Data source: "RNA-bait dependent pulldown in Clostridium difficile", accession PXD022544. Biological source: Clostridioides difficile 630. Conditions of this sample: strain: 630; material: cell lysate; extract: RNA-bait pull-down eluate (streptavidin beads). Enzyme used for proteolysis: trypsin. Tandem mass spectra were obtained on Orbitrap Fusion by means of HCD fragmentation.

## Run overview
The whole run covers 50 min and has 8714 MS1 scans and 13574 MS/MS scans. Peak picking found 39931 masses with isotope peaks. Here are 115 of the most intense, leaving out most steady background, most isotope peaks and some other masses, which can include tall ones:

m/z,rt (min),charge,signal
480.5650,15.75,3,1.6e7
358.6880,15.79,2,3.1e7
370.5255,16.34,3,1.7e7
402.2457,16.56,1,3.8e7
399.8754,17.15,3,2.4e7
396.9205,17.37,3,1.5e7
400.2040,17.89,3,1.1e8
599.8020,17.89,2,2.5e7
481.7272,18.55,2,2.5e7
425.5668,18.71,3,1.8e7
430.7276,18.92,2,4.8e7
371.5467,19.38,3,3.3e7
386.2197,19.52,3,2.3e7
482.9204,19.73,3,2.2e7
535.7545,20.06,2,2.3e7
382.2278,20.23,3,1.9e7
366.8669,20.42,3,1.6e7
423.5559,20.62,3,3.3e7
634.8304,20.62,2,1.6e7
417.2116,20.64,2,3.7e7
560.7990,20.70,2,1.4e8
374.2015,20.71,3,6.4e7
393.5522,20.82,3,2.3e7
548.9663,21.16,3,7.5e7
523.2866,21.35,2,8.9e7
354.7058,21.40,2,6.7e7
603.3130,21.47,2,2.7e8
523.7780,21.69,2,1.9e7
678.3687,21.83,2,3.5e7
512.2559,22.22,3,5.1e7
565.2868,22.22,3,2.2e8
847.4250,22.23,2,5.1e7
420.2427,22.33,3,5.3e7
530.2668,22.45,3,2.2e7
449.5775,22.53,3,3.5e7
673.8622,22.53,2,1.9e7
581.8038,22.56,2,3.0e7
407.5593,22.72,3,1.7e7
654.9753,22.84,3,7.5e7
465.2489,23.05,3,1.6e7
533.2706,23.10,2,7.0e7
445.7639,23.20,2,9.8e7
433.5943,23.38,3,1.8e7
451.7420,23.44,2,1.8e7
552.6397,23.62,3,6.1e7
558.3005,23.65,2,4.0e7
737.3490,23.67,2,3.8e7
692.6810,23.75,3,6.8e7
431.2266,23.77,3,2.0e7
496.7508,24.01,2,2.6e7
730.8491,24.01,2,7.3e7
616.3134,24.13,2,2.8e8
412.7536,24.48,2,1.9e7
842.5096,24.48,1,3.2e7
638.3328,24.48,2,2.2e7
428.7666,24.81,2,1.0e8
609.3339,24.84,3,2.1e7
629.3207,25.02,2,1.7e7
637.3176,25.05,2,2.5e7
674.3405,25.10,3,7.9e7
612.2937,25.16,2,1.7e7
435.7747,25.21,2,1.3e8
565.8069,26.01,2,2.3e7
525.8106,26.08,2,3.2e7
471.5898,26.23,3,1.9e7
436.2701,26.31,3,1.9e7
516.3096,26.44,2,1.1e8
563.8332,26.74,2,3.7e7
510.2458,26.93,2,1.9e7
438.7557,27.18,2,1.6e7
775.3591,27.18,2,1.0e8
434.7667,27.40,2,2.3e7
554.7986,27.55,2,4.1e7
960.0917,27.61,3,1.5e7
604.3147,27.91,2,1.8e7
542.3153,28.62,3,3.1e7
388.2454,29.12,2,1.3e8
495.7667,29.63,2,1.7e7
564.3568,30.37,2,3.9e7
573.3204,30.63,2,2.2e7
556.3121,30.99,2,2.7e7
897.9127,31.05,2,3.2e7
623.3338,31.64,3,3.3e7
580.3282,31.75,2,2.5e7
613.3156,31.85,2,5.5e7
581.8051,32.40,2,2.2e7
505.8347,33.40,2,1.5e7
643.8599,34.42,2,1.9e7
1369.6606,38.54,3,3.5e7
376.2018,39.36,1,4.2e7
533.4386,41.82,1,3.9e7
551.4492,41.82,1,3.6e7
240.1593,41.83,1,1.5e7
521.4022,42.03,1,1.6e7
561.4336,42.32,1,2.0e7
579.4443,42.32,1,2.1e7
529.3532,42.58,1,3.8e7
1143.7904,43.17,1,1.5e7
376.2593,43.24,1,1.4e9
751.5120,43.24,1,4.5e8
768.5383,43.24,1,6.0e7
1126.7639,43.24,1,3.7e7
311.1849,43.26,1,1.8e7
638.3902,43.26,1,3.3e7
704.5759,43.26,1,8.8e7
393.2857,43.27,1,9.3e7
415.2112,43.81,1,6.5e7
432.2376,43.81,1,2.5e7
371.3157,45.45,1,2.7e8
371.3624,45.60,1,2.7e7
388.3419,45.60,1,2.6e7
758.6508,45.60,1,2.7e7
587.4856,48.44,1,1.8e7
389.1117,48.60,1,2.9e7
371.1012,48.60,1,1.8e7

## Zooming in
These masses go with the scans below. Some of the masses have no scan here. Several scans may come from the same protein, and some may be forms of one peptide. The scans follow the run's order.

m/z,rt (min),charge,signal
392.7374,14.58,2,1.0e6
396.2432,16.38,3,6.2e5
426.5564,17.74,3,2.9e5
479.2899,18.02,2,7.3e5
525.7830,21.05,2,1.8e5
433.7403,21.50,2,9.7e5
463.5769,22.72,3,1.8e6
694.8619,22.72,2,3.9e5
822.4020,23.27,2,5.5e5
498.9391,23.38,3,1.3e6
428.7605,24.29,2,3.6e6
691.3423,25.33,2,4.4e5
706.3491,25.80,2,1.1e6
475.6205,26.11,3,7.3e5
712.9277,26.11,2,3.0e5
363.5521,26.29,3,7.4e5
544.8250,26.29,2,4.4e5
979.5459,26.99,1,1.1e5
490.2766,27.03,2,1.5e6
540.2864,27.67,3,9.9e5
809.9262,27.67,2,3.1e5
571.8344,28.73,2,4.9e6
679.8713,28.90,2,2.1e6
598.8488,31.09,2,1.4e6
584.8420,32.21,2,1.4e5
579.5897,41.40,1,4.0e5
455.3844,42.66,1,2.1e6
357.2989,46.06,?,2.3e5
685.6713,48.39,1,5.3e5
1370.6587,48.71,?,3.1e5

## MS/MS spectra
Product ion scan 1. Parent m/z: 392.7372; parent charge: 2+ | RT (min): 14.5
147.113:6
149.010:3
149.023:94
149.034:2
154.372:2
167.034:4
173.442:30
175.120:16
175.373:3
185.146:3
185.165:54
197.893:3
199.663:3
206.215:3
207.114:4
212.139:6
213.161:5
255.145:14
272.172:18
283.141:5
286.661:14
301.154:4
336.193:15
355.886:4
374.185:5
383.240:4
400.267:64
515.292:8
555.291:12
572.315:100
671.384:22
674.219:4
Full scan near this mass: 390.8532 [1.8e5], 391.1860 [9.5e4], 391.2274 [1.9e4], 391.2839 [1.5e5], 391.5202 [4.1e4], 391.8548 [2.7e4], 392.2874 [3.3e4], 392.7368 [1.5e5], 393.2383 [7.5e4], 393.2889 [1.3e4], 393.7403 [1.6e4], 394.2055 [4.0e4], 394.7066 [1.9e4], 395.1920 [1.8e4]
Match: LVGDKPR, firm, 99%
Protein: Ribosome biogenesis GTPase A (CD630_12580, Q18BC0)
Peak identities: y1+ +R (175.12) | y2+ +P (272.17) | y3+ +K (400.27) | y4+ +D (515.29) | y5+ +G (572.32) | y5++ (286.66) | y6+ +V (671.38) | y6++ (336.19) | b2+ +LV (213.16) | y2-NH3+ (255.15) | y3-NH3+ (383.24) | y5-NH3+ (555.29) | a2+ (185.17)

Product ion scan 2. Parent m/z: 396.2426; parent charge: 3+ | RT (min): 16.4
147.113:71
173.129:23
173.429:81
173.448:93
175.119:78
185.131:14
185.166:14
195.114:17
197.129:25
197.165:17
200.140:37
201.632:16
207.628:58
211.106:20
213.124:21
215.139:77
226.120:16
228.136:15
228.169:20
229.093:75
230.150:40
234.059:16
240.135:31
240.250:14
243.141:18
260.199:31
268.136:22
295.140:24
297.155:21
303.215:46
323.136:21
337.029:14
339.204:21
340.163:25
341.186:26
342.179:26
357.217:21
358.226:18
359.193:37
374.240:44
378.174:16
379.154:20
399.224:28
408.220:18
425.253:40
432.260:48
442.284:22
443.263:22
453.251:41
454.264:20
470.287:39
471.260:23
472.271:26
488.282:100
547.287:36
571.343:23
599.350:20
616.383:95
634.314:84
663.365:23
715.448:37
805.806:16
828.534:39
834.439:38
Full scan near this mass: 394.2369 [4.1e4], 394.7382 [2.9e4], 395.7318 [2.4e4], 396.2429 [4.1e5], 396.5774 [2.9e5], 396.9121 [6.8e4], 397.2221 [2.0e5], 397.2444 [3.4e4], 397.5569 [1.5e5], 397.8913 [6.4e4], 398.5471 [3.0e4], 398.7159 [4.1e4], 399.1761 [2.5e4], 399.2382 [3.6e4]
Match: TKELVKNNLK, firm, 99%
Protein: Ribosome biogenesis GTPase A (CD630_12580, Q18BC0)
Peak identities: y1+ +K (147.11) | y2+ +L (260.20) | y3+ +N (374.24) | y4+ +N (488.28) | y5+ +K (616.38) | y6+ +V (715.45) | y6++ (358.23) | y7+ +L (828.53) | b2+ +TK (230.15) | b3+ +E (359.19) | b4+ +L (472.27) | b5+ +V (571.34) | y3-NH3+ (357.22) | y4-NH3+ (471.26) | y5-NH3+ (599.35) | y8-H2O++ (470.29) | b2-NH3+ (213.12) | b3-H2O+ (341.19) | b4-H2O+ (454.26) | internal-NNL (342.18)

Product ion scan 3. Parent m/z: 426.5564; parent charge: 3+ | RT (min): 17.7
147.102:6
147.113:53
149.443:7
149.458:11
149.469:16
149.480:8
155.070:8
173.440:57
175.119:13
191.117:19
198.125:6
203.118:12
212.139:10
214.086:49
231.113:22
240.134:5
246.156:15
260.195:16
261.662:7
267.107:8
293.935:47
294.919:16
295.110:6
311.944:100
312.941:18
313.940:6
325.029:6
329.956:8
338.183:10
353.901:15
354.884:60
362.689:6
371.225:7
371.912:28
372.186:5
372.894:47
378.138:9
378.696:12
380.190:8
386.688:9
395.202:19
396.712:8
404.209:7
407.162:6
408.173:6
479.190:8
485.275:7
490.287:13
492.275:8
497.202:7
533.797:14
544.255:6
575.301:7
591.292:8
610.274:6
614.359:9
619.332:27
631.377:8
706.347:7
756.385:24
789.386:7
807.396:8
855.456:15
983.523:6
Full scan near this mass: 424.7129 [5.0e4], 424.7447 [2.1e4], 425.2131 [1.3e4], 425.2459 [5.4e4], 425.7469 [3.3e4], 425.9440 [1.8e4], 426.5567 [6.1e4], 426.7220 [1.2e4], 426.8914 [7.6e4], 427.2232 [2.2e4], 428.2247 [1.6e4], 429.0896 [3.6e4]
Match: FM[+15.9949]KVHEETLK, firm, 99%
Protein: ABC-type transport system,alkanesulfonates-family extracellular solute-binding protein (ssuA, Q18C04)
Peak identities: y1+ +K (147.11) | y2+ +L (260.20) | y4+ +ET (490.29) | y5+ +E (619.33) | y6+ +H (756.39) | y6++ (378.70) | y7+ +V (855.46) | y8++ +K (492.28) | b2+ +FM[+15.9949] (295.11) | b2-CH4SO+ (231.11)

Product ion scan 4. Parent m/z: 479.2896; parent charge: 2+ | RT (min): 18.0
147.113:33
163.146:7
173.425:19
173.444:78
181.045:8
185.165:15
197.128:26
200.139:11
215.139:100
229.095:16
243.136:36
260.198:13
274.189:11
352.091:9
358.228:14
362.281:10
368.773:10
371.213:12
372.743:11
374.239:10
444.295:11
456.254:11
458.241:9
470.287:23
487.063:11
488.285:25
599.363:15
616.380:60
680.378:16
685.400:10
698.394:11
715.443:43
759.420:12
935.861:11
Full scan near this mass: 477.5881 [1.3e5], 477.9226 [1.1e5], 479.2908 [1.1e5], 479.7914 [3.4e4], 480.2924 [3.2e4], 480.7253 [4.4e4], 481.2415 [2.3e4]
Relative to scan 2, this peptide measures about 229.14 Da lighter. Recurring here: that scan's y1+, y2+, y3+, y4+, y5+, y6+ and y6++. Moved by the same mass: scan 2's b4+ to 243.14 (b2+ here).
Match: ELVKNNLK, firm, 99%
Protein: Ribosome biogenesis GTPase A (CD630_12580, Q18BC0)
Peak identities: y1+ +K (147.11) | y2+ +L (260.20) | y3+ +N (374.24) | y4+ +N (488.29) | y5+ +K (616.38) | y6+ +V (715.44) | y6++ (358.23) | b2+ +EL (243.14) | b6+ (698.39) | y5-NH3+ (599.36) | b6-H2O+ (680.38) | a2+ (215.14) | precursor-H2O++ (470.29) | internal-NN (229.10)

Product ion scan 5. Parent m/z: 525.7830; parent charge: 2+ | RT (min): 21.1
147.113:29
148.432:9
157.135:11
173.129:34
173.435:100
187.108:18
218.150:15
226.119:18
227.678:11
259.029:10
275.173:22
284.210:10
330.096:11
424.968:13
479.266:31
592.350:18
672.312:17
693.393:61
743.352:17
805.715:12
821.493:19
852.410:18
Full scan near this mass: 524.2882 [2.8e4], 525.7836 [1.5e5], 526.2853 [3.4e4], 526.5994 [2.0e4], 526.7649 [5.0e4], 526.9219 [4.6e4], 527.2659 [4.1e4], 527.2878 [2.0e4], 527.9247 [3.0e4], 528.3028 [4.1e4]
Match: GGDKTLGFGAK, firm, 99%
Protein: ATP-dependent Clp protease ATP-binding subunit ClpX (clpX, Q180E8)
Peak identities: y1+ +K (147.11) | y2+ +A (218.15) | y3+ +G (275.17) | y5+ +GF (479.27) | y6+ +L (592.35) | y7+ +T (693.39) | y8+ +K (821.49)

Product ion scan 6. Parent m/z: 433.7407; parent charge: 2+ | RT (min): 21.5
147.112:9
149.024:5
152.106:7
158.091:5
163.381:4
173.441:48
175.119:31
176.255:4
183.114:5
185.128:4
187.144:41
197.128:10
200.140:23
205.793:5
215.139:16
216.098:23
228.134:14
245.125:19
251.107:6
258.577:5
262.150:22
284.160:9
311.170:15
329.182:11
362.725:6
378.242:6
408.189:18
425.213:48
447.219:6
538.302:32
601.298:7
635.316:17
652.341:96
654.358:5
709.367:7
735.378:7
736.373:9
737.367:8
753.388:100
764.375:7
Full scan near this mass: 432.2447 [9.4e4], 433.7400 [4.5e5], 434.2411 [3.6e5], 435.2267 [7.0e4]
Match: ITNIYSR, firm, 99%
Protein: ABC-type transport system,alkanesulfonates-family extracellular solute-binding protein (ssuA, Q18C04)
Peak identities: y1+ +R (175.12) | y2+ +S (262.15) | y3+ +Y (425.21) | y4+ +I (538.30) | y5+ +N (652.34) | y6+ +T (753.39) | b2+ +IT (215.14) | b3+ +N (329.18) | y1-NH3+ (158.09) | y2-NH3+ (245.13) | y3-NH3+ (408.19) | y5-NH3+ (635.32) | y6-H2O+ (735.38) | y6-NH3+ (736.37) | b2-H2O+ (197.13) | b3-H2O+ (311.17) | a2+ (187.14) | internal-NI-CO (200.14) | internal-TN (216.10) | internal-NI (228.13)

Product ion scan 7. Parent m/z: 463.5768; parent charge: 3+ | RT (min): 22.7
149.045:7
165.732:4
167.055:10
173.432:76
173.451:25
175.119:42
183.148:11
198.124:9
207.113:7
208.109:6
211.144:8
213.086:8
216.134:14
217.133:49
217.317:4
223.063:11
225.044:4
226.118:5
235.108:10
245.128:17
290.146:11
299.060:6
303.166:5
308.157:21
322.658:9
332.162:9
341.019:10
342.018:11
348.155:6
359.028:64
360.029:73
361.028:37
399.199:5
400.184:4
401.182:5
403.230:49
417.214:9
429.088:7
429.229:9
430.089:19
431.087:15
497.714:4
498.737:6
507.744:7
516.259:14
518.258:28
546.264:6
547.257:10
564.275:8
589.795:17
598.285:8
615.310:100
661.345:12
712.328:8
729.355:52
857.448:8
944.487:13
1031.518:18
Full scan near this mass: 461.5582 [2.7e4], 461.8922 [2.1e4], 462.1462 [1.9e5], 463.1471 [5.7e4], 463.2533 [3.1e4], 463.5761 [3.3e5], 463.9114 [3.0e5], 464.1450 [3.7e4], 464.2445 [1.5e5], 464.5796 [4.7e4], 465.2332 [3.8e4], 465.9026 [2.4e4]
Match: IPFSSKNPDIDR, firm, 99%
Protein: Ribosome biogenesis GTPase A (CD630_12580, Q18BC0)
Peak identities: y1+ +R (175.12) | y2+ +D (290.15) | y3+ +I (403.23) | y4+ +D (518.26) | y5+ +P (615.31) | y5++ (308.16) | y6+ +N (729.36) | y7+ +K (857.45) | y7++ (429.23) | y8+ +S (944.49) | y9+ +S (1031.52) | y9++ (516.26) | y10++ +F (589.80) | b2+ +IP (211.14) | y5-NH3+ (598.29) | y6-NH3+ (712.33) | y9-NH3++ (507.74) | a2+ (183.15) | internal-SK-H2O (198.12) | internal-FS-CO (207.11) | internal-PD (213.09) | internal-SK (216.13) | internal-PF-CO (217.13) | internal-FS (235.11) | internal-PF (245.13) | internal-SSK (303.17) | internal-PFS (332.16)

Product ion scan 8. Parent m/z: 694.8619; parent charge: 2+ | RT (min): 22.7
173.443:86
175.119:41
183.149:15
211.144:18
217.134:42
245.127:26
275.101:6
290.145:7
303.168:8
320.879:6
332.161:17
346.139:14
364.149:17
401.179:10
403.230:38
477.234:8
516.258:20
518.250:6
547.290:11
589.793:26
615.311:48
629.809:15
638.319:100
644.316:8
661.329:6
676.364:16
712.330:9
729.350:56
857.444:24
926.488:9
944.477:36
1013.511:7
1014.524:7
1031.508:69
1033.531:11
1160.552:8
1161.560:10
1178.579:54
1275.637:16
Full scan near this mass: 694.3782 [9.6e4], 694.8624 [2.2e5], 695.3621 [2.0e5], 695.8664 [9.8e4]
Same neutral mass as scan 7, at another charge and at about the same time. Shared peaks include scan 7's y3+, y5+, y6+, y7+, y8+, y9+, y9++ and y10++.
Match: IPFSSKNPDIDR, firm, 99%
Protein: Ribosome biogenesis GTPase A (CD630_12580, Q18BC0)
Peak identities: y1+ +R (175.12) | y2+ +D (290.15) | y3+ +I (403.23) | y5+ +PD (615.31) | y6+ +N (729.35) | y7+ +K (857.44) | y8+ +S (944.48) | y9+ +S (1031.51) | y9++ (516.26) | y10+ +F (1178.58) | y10++ (589.79) | y11+ +P (1275.64) | y11++ (638.32) | b2+ +IP (211.14) | y6-NH3+ (712.33) | y10-NH3+ (1161.56) | y11-NH3++ (629.81) | a2+ (183.15) | internal-PF-CO (217.13) | internal-PF (245.13) | internal-SSK (303.17) | internal-PFS (332.16) | internal-PFSSK (547.29) | internal-PFSSKN (661.33)

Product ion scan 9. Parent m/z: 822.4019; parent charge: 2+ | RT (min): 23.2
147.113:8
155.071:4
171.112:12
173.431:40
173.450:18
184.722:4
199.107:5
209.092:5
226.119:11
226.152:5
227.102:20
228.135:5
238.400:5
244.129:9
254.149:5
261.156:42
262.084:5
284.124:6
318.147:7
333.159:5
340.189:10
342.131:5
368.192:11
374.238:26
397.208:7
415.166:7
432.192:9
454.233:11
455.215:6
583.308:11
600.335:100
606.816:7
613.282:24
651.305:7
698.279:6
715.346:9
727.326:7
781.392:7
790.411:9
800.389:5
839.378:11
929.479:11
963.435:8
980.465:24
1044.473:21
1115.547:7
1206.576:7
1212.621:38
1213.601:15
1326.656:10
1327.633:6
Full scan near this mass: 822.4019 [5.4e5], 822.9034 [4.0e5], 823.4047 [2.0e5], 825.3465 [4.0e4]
Match: no peptide assigned

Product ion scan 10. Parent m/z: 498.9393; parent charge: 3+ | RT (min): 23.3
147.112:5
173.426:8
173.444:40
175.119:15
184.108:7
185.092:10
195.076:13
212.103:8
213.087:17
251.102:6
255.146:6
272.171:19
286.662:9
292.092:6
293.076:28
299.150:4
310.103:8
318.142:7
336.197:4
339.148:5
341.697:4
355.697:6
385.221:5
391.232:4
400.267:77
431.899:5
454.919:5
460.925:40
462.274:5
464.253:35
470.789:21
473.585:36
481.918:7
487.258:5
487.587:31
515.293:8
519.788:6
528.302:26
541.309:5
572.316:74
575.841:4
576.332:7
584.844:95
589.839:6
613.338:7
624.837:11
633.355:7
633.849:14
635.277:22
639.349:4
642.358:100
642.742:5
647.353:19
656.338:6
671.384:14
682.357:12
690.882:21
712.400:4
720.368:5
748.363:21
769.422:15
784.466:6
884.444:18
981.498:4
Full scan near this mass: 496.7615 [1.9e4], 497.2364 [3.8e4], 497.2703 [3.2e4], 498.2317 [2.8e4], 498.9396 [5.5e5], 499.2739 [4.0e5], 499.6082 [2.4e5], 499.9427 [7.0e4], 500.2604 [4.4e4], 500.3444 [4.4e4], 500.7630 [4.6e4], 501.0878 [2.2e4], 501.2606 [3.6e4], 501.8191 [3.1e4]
Relative to scan 1, this peptide measures about 710.34 Da heavier. The peaks in common include scan 1's y1+, y2+, y3+, y4+, y5+, y5++, y6+ and y6++.
Match: NPDIDRLVGDKPR, firm, 99%
Protein: Ribosome biogenesis GTPase A (CD630_12580, Q18BC0)
Peak identities: y1+ +R (175.12) | y2+ +P (272.17) | y3+ +K (400.27) | y4+ +D (515.29) | y5+ +G (572.32) | y5++ (286.66) | y6+ +V (671.38) | y6++ (336.20) | y7+ +L (784.47) | y8++ +R (470.79) | y9++ +D (528.30) | y10++ +I (584.84) | y11++ +D (642.36) | y12++ +P (690.88) | y12+++ (460.93) | b2+ +NP (212.10) | y2-NH3+ (255.15) | y8-NH3++ (462.27) | y9-NH3++ (519.79) | y10-H2O++ (575.84) | y10-NH3++ (576.33) | y11-H2O++ (633.36) | y11-NH3++ (633.85) | b2-NH3+ (195.08) | b3-NH3+ (310.10) | a2+ (184.11) | internal-PD-CO (185.09) | internal-PD (213.09) | internal-IDR (385.22)

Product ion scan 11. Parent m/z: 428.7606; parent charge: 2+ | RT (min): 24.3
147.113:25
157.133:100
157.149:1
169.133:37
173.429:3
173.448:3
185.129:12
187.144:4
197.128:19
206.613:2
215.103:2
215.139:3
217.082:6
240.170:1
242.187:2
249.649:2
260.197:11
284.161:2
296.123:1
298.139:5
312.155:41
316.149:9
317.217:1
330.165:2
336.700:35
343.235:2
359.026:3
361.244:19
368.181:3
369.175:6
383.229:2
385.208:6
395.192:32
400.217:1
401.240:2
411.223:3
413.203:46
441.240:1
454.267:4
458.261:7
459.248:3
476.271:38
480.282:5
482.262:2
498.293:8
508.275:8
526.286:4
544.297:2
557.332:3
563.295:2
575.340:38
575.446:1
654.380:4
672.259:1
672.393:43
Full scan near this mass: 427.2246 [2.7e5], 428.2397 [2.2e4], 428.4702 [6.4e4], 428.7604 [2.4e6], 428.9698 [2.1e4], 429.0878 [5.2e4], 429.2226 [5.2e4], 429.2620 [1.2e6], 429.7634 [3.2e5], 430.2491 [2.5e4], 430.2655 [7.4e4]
Match: AIPVDTIK, firm, 99%
Protein: Ribosome biogenesis GTPase A (CD630_12580, Q18BC0)
Peak identities: y1+ +K (147.11) | y2+ +I (260.20) | y3+ +T (361.24) | y4+ +D (476.27) | y5+ +V (575.34) | y6+ +P (672.39) | y6++ (336.70) | b2+ +AI (185.13) | y2-H2O+ (242.19) | y3-H2O+ (343.24) | y4-H2O+ (458.26) | y4-NH3+ (459.25) | y5-H2O+ (557.33) | y6-H2O+ (654.38) | a2+ (157.13) | internal-PV-CO (169.13) | internal-TI-CO (187.14) | internal-PV (197.13) | internal-VD (215.10) | internal-TI (215.14) | internal-DT (217.08) | internal-VDT-H2O (298.14) | internal-PVD (312.16) | internal-VDT (316.15) | internal-DTI (330.17) | internal-PVDT (413.20) | internal-PVDTI (526.29)

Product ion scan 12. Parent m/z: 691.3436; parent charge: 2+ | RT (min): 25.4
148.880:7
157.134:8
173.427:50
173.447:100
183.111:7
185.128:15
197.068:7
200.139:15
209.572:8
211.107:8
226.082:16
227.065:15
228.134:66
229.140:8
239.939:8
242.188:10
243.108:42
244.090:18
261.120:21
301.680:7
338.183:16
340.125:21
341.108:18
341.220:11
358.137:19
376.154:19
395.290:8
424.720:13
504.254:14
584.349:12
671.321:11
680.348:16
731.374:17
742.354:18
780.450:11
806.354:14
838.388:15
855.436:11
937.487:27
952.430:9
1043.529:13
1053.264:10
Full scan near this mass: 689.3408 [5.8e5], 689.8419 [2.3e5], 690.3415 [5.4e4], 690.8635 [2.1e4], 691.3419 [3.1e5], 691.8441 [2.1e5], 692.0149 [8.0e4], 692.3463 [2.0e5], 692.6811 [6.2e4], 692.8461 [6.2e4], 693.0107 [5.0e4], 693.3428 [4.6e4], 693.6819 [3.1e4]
Match: INIKDM[+15.9949]LYNQN, good, 85%; else another sequence or form, speculative, 15%
Protein: ABC-type transport system,alkanesulfonates-family extracellular solute-binding protein (ssuA, Q18C04)
Peak identities: y2+ +QN (261.12) | b2+ +IN (228.13) | b3+ +I (341.22) | b5+ +KD (584.35) | b6+ +M[+15.9949] (731.37) | y2-H2O+ (243.11) | y2-NH3+ (244.09) | y3-NH3+ (358.14) | b2-NH3+ (211.11) | a2+ (200.14) | internal-DM[+15.9949]L (376.15)

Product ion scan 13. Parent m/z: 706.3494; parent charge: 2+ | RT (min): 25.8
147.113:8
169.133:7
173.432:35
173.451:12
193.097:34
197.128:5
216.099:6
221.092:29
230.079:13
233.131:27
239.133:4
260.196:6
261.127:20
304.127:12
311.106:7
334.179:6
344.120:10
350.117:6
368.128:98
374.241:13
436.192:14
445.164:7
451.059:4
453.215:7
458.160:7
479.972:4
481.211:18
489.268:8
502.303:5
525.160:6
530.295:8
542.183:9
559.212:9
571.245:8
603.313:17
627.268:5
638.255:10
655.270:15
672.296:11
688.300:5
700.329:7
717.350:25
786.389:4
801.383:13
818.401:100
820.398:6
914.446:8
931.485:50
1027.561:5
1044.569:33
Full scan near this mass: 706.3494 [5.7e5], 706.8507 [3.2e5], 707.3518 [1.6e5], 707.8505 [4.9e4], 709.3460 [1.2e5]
Match: GYM[+15.9949]LITNNDNIK, firm, 99%
Protein: ABC-type transport system,alkanesulfonates-family extracellular solute-binding protein (ssuA, Q18C04)
Peak identities: y1+ +K (147.11) | y2+ +I (260.20) | y3+ +N (374.24) | y4+ +D (489.27) | y5+ +N (603.31) | y6+ +N (717.35) | y7+ +T (818.40) | y8+ +I (931.49) | y9+ +L (1044.57) | b2+ +GY (221.09) | b3+ +M[+15.9949] (368.13) | b4+ +L (481.21) | y6-NH3+ (700.33) | b3-CH4SO+ (304.13) | b3-H2O+ (350.12) | b5-CH4SO+ (530.30) | a2+ (193.10) | a4+ (453.22) | internal-TN (216.10) | internal-ND (230.08) | internal-M[+15.9949]L-CO (233.13) | internal-M[+15.9949]L (261.13) | internal-YM[+15.9949] (311.11) | internal-NND (344.12) | internal-NNDN (458.16)

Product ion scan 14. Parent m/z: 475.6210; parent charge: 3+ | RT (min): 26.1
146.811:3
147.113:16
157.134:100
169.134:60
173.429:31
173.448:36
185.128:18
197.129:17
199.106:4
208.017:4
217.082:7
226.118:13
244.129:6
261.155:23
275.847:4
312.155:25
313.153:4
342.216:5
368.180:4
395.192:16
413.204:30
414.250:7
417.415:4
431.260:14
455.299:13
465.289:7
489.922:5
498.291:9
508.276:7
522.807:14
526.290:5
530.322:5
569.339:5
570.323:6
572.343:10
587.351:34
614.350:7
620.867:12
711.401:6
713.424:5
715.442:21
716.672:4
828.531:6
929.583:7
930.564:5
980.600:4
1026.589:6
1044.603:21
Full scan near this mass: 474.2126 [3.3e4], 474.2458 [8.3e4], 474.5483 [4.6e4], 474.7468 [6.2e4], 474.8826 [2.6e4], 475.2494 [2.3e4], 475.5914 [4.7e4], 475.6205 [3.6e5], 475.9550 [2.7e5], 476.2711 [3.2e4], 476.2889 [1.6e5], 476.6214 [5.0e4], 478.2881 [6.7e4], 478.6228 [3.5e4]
Compared with scan 11, the neutral mass is about 568.33 Da heavier. Shared peaks include that scan's b2+ and y1+. Moved by the same mass, divided by the ion's charge: scan 11's y2+ to 828.53 (y8+ here), y3+ to 929.58 (y9+ here), y4+ to 1044.60 (y10+ here), y6++ to 620.87 (y12++ here).
Match: AIPVDTIKGVGINK, firm, 99%
Protein: Ribosome biogenesis GTPase A (CD630_12580, Q18BC0)
Peak identities: y1+ +K (147.11) | y2+ +N (261.16) | y4+ +GI (431.26) | y5+ +V (530.32) | y6+ +G (587.35) | y7+ +K (715.44) | y8+ +I (828.53) | y9+ +T (929.58) | y9++ (465.29) | y10+ +D (1044.60) | y10++ (522.81) | y11++ +V (572.34) | y12++ +P (620.87) | y12+++ (414.25) | b2+ +AI (185.13) | y2-NH3+ (244.13) | y6-NH3+ (570.32) | y10-H2O+ (1026.59) | a2+ (157.13) | internal-PV-CO (169.13) | internal-PV (197.13) | internal-DT (217.08) | internal-PVD (312.16) | internal-KGVG (342.22) | internal-PVDT (413.20) | internal-PVDTI (526.29)

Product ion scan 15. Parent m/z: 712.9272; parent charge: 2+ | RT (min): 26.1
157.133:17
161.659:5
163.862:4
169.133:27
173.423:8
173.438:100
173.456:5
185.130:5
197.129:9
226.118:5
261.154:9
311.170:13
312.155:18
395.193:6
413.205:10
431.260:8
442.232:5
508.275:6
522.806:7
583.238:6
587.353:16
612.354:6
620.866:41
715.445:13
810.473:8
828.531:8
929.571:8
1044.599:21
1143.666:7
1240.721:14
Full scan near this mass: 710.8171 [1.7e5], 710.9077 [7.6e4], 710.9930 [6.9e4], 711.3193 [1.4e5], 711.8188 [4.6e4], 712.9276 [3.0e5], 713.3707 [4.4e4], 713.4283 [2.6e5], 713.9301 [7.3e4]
The same neutral mass as scan 14, in a different charge state and at about the same time. Recurring here: scan 14's y4+, y6+, y7+, y8+, y9+, y10+, y10++ and y12++.
Match: AIPVDTIKGVGINK, firm, 99%
Protein: Ribosome biogenesis GTPase A (CD630_12580, Q18BC0)
Peak identities: y2+ +NK (261.15) | y4+ +GI (431.26) | y6+ +GV (587.35) | y7+ +K (715.45) | y8+ +I (828.53) | y9+ +T (929.57) | y10+ +D (1044.60) | y10++ (522.81) | y11+ +V (1143.67) | y12+ +P (1240.72) | y12++ (620.87) | b2+ +AI (185.13) | y12-NH3++ (612.35) | a2+ (157.13) | internal-PV-CO (169.13) | internal-PV (197.13) | internal-PVD (312.16) | internal-PVDT (413.21)

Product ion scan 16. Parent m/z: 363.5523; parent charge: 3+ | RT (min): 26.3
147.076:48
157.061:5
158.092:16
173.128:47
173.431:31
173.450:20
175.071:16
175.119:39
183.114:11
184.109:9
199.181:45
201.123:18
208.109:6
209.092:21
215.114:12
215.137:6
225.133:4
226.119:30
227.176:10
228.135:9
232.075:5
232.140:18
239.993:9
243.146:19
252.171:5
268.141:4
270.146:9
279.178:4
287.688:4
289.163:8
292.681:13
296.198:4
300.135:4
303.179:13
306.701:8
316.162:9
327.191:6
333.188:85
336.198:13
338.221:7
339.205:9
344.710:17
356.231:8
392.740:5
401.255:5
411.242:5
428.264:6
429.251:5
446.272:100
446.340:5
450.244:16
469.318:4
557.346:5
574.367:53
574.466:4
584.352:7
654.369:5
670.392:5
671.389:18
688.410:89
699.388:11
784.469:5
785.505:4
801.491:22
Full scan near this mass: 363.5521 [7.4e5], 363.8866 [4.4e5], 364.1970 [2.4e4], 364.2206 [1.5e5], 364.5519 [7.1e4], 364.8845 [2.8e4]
Match: SSLINKLTGR, firm, 99%
Protein: Ribosome biogenesis GTPase A (CD630_12580, Q18BC0)
Peak identities: y1+ +R (175.12) | y2+ +G (232.14) | y3+ +T (333.19) | y4+ +L (446.27) | y5+ +K (574.37) | y5++ (287.69) | y6+ +N (688.41) | y6++ (344.71) | y7+ +I (801.49) | y7++ (401.26) | b2+ +SS (175.07) | y1-NH3+ (158.09) | y2-NH3+ (215.11) | y3-NH3+ (316.16) | y4-H2O+ (428.26) | y5-NH3+ (557.35) | y6-NH3+ (671.39) | y6-NH3++ (336.20) | y7-NH3+ (784.47) | y7-NH3++ (392.74) | b2-H2O+ (157.06) | b3-H2O+ (270.15) | a2+ (147.08) | internal-SL-CO (173.13) | internal-SL-H2O (183.11) | internal-LI-CO (199.18) | internal-SL (201.12) | internal-LT (215.14) | internal-LI (227.18) | internal-IN (228.14) | internal-NK (243.15) | internal-INK (356.23)

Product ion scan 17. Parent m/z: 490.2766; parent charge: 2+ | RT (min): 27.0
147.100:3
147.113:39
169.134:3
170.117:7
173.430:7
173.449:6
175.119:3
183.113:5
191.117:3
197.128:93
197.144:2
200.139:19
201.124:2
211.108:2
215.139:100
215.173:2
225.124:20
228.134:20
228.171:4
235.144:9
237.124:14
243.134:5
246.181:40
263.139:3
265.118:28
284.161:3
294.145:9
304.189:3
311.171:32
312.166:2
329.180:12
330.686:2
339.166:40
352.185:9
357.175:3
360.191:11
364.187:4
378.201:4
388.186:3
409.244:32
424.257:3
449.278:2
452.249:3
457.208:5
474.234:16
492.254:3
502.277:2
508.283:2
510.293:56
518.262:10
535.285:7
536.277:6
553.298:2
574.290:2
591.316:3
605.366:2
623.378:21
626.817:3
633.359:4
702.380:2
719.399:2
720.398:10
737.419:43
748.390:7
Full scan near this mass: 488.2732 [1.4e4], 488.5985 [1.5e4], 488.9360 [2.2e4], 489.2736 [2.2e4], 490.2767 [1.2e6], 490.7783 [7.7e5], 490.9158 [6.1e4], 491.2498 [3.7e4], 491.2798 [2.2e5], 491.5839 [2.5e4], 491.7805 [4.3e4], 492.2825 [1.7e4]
Match: EINLTYVK, firm, 99%
Protein: ABC-type transport system,alkanesulfonates-family extracellular solute-binding protein (ssuA, Q18C04)
Peak identities: y1+ +K (147.11) | y2+ +V (246.18) | y3+ +Y (409.24) | y4+ +T (510.29) | y5+ +L (623.38) | y6+ +N (737.42) | b2+ +EI (243.13) | b3+ +N (357.18) | y2-H2O+ (228.17) | y5-H2O+ (605.37) | y6-NH3+ (720.40) | b2-H2O+ (225.12) | b3-H2O+ (339.17) | b4-H2O+ (452.25) | b5-H2O+ (553.30) | a2+ (215.14) | a3+ (329.18) | internal-IN-CO (200.14) | internal-IN (228.13) | internal-YV-CO (235.14) | internal-TY-CO (237.12) | internal-YV (263.14) | internal-TY (265.12) | internal-LTY-H2O (360.19) | internal-TYV (364.19) | internal-LTY (378.20)

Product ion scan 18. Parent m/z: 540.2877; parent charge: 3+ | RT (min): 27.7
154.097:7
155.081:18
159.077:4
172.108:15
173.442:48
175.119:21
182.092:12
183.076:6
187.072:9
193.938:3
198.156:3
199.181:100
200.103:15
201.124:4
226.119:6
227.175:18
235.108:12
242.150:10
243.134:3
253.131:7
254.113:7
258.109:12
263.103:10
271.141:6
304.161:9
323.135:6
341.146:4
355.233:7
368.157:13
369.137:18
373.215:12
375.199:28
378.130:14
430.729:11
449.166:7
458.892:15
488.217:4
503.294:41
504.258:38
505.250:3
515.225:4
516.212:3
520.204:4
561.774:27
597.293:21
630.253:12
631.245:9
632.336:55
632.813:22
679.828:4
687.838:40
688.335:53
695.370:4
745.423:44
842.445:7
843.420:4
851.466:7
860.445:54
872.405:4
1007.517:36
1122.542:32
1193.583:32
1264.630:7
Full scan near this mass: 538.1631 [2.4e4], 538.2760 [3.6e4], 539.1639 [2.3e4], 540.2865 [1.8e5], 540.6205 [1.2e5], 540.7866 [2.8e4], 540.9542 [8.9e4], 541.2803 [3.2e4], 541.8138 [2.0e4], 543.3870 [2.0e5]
Match: LIQAADFDIEKAER, firm, 99%
Protein: ATP-dependent Clp protease ATP-binding subunit ClpX (clpX, Q180E8)
Peak identities: y1+ +R (175.12) | y2+ +E (304.16) | y3+ +A (375.20) | y4+ +K (503.29) | y5+ +E (632.34) | y6+ +I (745.42) | y6++ (373.22) | y7+ +D (860.45) | y7++ (430.73) | y8+ +F (1007.52) | y8++ (504.26) | y9+ +D (1122.54) | y9++ (561.77) | y10+ +A (1193.58) | y10++ (597.29) | y11+ +A (1264.63) | y11++ (632.81) | b2+ +LI (227.18) | b3+ +Q (355.23) | y7-H2O+ (842.45) | y7-NH3+ (843.42) | y12-H2O++ (687.84) | y12-NH3++ (688.34) | a2+ (199.18) | internal-AD-CO (159.08) | internal-QA-CO (172.11) | internal-AD (187.07) | internal-QA (200.10) | internal-DF-CO (235.11) | internal-IQ (242.15) | internal-IE (243.13) | internal-AAD (258.11) | internal-DF (263.10) | internal-QAA (271.14) | internal-DFD (378.13) | internal-ADFD (449.17)

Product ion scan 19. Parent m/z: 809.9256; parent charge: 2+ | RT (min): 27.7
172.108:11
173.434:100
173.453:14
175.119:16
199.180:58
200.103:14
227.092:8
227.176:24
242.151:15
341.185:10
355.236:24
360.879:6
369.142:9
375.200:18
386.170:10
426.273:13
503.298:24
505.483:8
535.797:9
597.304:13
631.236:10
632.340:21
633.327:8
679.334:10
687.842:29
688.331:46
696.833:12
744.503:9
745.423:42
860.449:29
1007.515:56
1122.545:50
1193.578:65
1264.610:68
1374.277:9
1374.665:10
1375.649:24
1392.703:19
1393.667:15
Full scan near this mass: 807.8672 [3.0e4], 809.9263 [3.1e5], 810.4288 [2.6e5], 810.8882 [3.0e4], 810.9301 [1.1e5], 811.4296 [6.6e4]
The same neutral mass as scan 18, in a different charge state and at about the same time. Shared peaks include that scan's y5+, y6+, y7+, y8+, y9+, y10+, y10++ and y11+.
Match: LIQAADFDIEKAER, firm, 99%
Protein: ATP-dependent Clp protease ATP-binding subunit ClpX (clpX, Q180E8)
Peak identities: y1+ +R (175.12) | y3+ +AE (375.20) | y4+ +K (503.30) | y5+ +E (632.34) | y6+ +I (745.42) | y7+ +D (860.45) | y8+ +F (1007.52) | y9+ +D (1122.55) | y10+ +A (1193.58) | y10++ (597.30) | y11+ +A (1264.61) | b2+ +LI (227.18) | b3+ +Q (355.24) | b4+ +A (426.27) | y12-H2O+ (1374.67) | y12-NH3+ (1375.65) | y12-H2O++ (687.84) | y12-NH3++ (688.33) | a2+ (199.18) | internal-QA-CO (172.11) | internal-QA (200.10) | internal-IQ (242.15) | internal-QAAD (386.17)

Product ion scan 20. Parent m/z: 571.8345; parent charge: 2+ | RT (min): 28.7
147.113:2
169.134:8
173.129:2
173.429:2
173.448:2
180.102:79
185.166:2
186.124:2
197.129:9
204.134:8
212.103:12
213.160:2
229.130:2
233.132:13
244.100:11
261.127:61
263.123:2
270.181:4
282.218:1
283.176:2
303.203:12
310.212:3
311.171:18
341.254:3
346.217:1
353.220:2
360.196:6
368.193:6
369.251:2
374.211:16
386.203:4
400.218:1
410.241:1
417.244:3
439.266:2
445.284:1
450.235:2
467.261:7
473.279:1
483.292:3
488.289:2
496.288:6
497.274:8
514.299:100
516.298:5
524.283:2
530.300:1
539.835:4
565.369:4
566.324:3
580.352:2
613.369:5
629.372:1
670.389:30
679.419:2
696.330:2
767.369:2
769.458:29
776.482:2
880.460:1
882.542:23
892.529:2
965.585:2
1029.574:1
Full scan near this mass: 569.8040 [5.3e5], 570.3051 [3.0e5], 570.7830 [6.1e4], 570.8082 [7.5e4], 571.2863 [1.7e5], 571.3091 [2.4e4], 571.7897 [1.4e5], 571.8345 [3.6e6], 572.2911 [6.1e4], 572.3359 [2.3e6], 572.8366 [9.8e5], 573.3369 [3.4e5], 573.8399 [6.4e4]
Match: IM[+15.9949]IVGVPNVGK, firm, 99%
Protein: Ribosome biogenesis GTPase A (CD630_12580, Q18BC0)
Peak identities: y1+ +K (147.11) | y2+ +G (204.13) | y3+ +V (303.20) | y4+ +N (417.24) | y5+ +P (514.30) | y6+ +V (613.37) | y7+ +G (670.39) | y8+ +V (769.46) | y9+ +I (882.54) | y10+ +M[+15.9949] (1029.57) | b2+ +IM[+15.9949] (261.13) | b3+ +I (374.21) | b4+ +V (473.28) | b5+ +G (530.30) | b6+ +V (629.37) | y2-H2O+ (186.12) | y4-NH3+ (400.22) | y5-NH3+ (497.27) | b2-CH4SO+ (197.13) | b3-CH4SO+ (310.21) | b6-CH4SO+ (565.37) | a2+ (233.13) | a3+ (346.22) | a4+ (445.28) | precursor-CH4SO++ (539.84) | internal-IV-CO (185.17) | internal-PN (212.10) | internal-IV (213.16) | internal-IVG (270.18) | internal-VPN (311.17) | internal-VGVP (353.22) | internal-M[+15.9949]IV (360.20) | internal-GVPN (368.19) | internal-IVGV (369.25) | internal-VPNV (410.24)

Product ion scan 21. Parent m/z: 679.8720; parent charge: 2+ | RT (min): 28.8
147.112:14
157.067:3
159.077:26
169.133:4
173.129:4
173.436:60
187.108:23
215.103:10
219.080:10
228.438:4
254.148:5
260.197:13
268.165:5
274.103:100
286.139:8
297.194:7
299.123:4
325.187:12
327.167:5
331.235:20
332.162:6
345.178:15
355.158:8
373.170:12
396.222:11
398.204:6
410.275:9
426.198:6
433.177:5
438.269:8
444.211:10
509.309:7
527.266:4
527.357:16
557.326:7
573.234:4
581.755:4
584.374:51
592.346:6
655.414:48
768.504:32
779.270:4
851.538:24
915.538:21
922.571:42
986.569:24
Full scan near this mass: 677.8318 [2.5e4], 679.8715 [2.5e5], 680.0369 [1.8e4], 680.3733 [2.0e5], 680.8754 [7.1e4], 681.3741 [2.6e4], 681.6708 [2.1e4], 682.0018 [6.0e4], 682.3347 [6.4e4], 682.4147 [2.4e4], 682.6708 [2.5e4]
Match: SADVAM[+15.9949]LAGPVALK, firm, 99%
Protein: ABC-type transport system,alkanesulfonates-family extracellular solute-binding protein (ssuA, Q18C04)
Peak identities: y1+ +K (147.11) | y2+ +L (260.20) | y3+ +A (331.24) | y5+ +PV (527.36) | y6+ +G (584.37) | y7+ +A (655.41) | y8+ +L (768.50) | y9+ +M[+15.9949] (915.54) | y10+ +A (986.57) | b2+ +SA (159.08) | b3+ +D (274.10) | b4+ +V (373.17) | b5+ +A (444.21) | y9-CH4SO+ (851.54) | y10-CH4SO+ (922.57) | b4-H2O+ (355.16) | b5-H2O+ (426.20) | b6-H2O+ (573.23) | a4+ (345.18) | internal-DV-CO (187.11) | internal-DV (215.10) | internal-AM[+15.9949] (219.08) | internal-GPV (254.15) | internal-PVA (268.17) | internal-ADV (286.14) | internal-AGPV (325.19) | internal-AM[+15.9949]L (332.16) | internal-DVAM[+15.9949] (433.18)

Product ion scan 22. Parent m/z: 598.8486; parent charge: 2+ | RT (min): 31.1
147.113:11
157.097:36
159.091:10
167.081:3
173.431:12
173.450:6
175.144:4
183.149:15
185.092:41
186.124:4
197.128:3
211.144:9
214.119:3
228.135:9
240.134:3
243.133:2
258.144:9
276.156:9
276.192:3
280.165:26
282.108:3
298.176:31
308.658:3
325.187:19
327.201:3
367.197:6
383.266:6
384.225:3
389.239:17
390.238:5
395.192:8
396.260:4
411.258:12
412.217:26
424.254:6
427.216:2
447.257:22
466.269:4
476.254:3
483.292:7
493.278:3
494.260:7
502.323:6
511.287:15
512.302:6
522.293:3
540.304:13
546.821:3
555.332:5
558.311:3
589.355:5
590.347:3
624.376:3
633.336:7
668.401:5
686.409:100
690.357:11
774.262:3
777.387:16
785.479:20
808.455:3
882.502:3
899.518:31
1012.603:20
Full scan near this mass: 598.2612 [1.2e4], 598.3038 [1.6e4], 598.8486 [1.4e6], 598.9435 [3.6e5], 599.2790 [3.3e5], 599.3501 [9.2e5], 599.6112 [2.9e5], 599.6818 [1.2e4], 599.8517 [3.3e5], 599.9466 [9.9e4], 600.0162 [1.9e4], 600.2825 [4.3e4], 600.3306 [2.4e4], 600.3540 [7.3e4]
Match: SPLNVPSILEK, firm, 99%
Protein: ABC-type transport system,alkanesulfonates-family extracellular solute-binding protein (ssuA, Q18C04)
Peak identities: y1+ +K (147.11) | y2+ +E (276.16) | y3+ +L (389.24) | y4+ +I (502.32) | y5+ +S (589.36) | y6+ +P (686.41) | y7+ +V (785.48) | y8+ +N (899.52) | y9+ +L (1012.60) | y10++ +P (555.33) | b2+ +SP (185.09) | b3+ +L (298.18) | b4+ +N (412.22) | b5+ +V (511.29) | b8+ +PSI (808.46) | y2-H2O+ (258.14) | y6-H2O+ (668.40) | y10-NH3++ (546.82) | b2-H2O+ (167.08) | b3-H2O+ (280.17) | b4-NH3+ (395.19) | b5-H2O+ (493.28) | b5-NH3+ (494.26) | a2+ (157.10) | a4+ (384.23) | a5+ (483.29) | internal-PL-CO (183.15) | internal-NV-CO (186.12) | internal-VP (197.13) | internal-PL (211.14) | internal-NV (214.12) | internal-LN (228.14) | internal-LE (243.13) | internal-PLN (325.19) | internal-LNV (327.20) | internal-PSIL (411.26) | internal-PLNV (424.25) | internal-PSILE (540.30)

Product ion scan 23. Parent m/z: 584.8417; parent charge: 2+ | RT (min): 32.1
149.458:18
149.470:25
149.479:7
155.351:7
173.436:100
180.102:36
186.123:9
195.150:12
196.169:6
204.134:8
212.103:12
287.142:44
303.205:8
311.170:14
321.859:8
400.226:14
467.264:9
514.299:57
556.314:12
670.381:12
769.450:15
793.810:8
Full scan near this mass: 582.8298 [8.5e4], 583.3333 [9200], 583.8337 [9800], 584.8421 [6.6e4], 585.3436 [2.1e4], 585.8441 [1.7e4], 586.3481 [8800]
Compared with scan 20, the neutral mass is about 26.01 Da heavier. Recurring here: scan 20's y2+, y3+, y5+, y7+ and y8+. Shifted by that mass: that scan's b2+ to 287.14, b3+ to 400.23, b5+ to 556.31.
Match: [+42.0106]-IMIVGVPNVGK, good, 90%
Protein: Ribosome biogenesis GTPase A (CD630_12580, Q18BC0)
Peak identities: y2+ +GK (204.13) | y3+ +V (303.21) | y5+ +PN (514.30) | y7+ +GV (670.38) | y8+ +V (769.45) | b2+ +[+42.0106]-IM (287.14) | b3+ +I (400.23) | b5+ +VG (556.31) | y2-H2O+ (186.12) | internal-VPN (311.17)

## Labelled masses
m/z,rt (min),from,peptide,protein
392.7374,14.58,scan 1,LVGDKPR,Ribosome biogenesis GTPase A (Q18BC0)
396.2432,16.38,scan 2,TKELVKNNLK,Ribosome biogenesis GTPase A (Q18BC0)
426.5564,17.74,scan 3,FM[+15.9949]KVHEETLK,ssuA
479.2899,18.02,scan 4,ELVKNNLK,Ribosome biogenesis GTPase A (Q18BC0)
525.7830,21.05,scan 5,GGDKTLGFGAK,clpX
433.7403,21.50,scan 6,ITNIYSR,ssuA
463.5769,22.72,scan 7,IPFSSKNPDIDR,Ribosome biogenesis GTPase A (Q18BC0)
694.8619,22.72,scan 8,IPFSSKNPDIDR,Ribosome biogenesis GTPase A (Q18BC0)
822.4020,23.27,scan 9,unlabelled,-
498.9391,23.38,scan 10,NPDIDRLVGDKPR,Ribosome biogenesis GTPase A (Q18BC0)
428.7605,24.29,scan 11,AIPVDTIK,Ribosome biogenesis GTPase A (Q18BC0)
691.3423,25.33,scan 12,INIKDM[+15.9949]LYNQN,ssuA
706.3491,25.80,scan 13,GYM[+15.9949]LITNNDNIK,ssuA
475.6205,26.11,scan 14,AIPVDTIKGVGINK,Ribosome biogenesis GTPase A (Q18BC0)
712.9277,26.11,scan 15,AIPVDTIKGVGINK,Ribosome biogenesis GTPase A (Q18BC0)
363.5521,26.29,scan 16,SSLINKLTGR,Ribosome biogenesis GTPase A (Q18BC0)
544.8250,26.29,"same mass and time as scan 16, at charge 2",SSLINKLTGR,Ribosome biogenesis GTPase A (Q18BC0)
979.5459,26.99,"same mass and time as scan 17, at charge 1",EINLTYVK,ssuA
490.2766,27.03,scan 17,EINLTYVK,ssuA
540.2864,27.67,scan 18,LIQAADFDIEKAER,clpX
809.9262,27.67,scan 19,LIQAADFDIEKAER,clpX
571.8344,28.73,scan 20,IM[+15.9949]IVGVPNVGK,Ribosome biogenesis GTPase A (Q18BC0)
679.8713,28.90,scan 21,SADVAM[+15.9949]LAGPVALK,ssuA
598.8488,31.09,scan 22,SPLNVPSILEK,ssuA
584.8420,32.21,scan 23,[+42.0106]-IMIVGVPNVGK,Ribosome biogenesis GTPase A (Q18BC0)
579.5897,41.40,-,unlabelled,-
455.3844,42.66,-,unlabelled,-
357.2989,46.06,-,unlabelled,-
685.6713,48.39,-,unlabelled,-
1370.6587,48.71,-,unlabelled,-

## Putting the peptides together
- Scans 1, 2, 4, 7, 8, 10, 11, 14, 15, 16, 20 and 23: 9 peptides of Ribosome biogenesis GTPase A (CD630_12580, Q18BC0). These scans cover residues 17-26, 39-57, 86-99 and 127-147 of its 289 residues.
- Scans 3, 6, 12, 13, 17, 21 and 22: 7 peptides of ABC-type transport system,alkanesulfonates-family extracellular solute-binding protein (ssuA, Q18C04). These scans cover residues 45-63, 122-128, 132-143, 197-210, 249-258 and 320-330 of its 330 residues.
- Scans 5, 18 and 19: 2 peptides of ATP-dependent Clp protease ATP-binding subunit ClpX (clpX, Q180E8). These scans cover residues 162-175 and 259-269 of its 416 residues.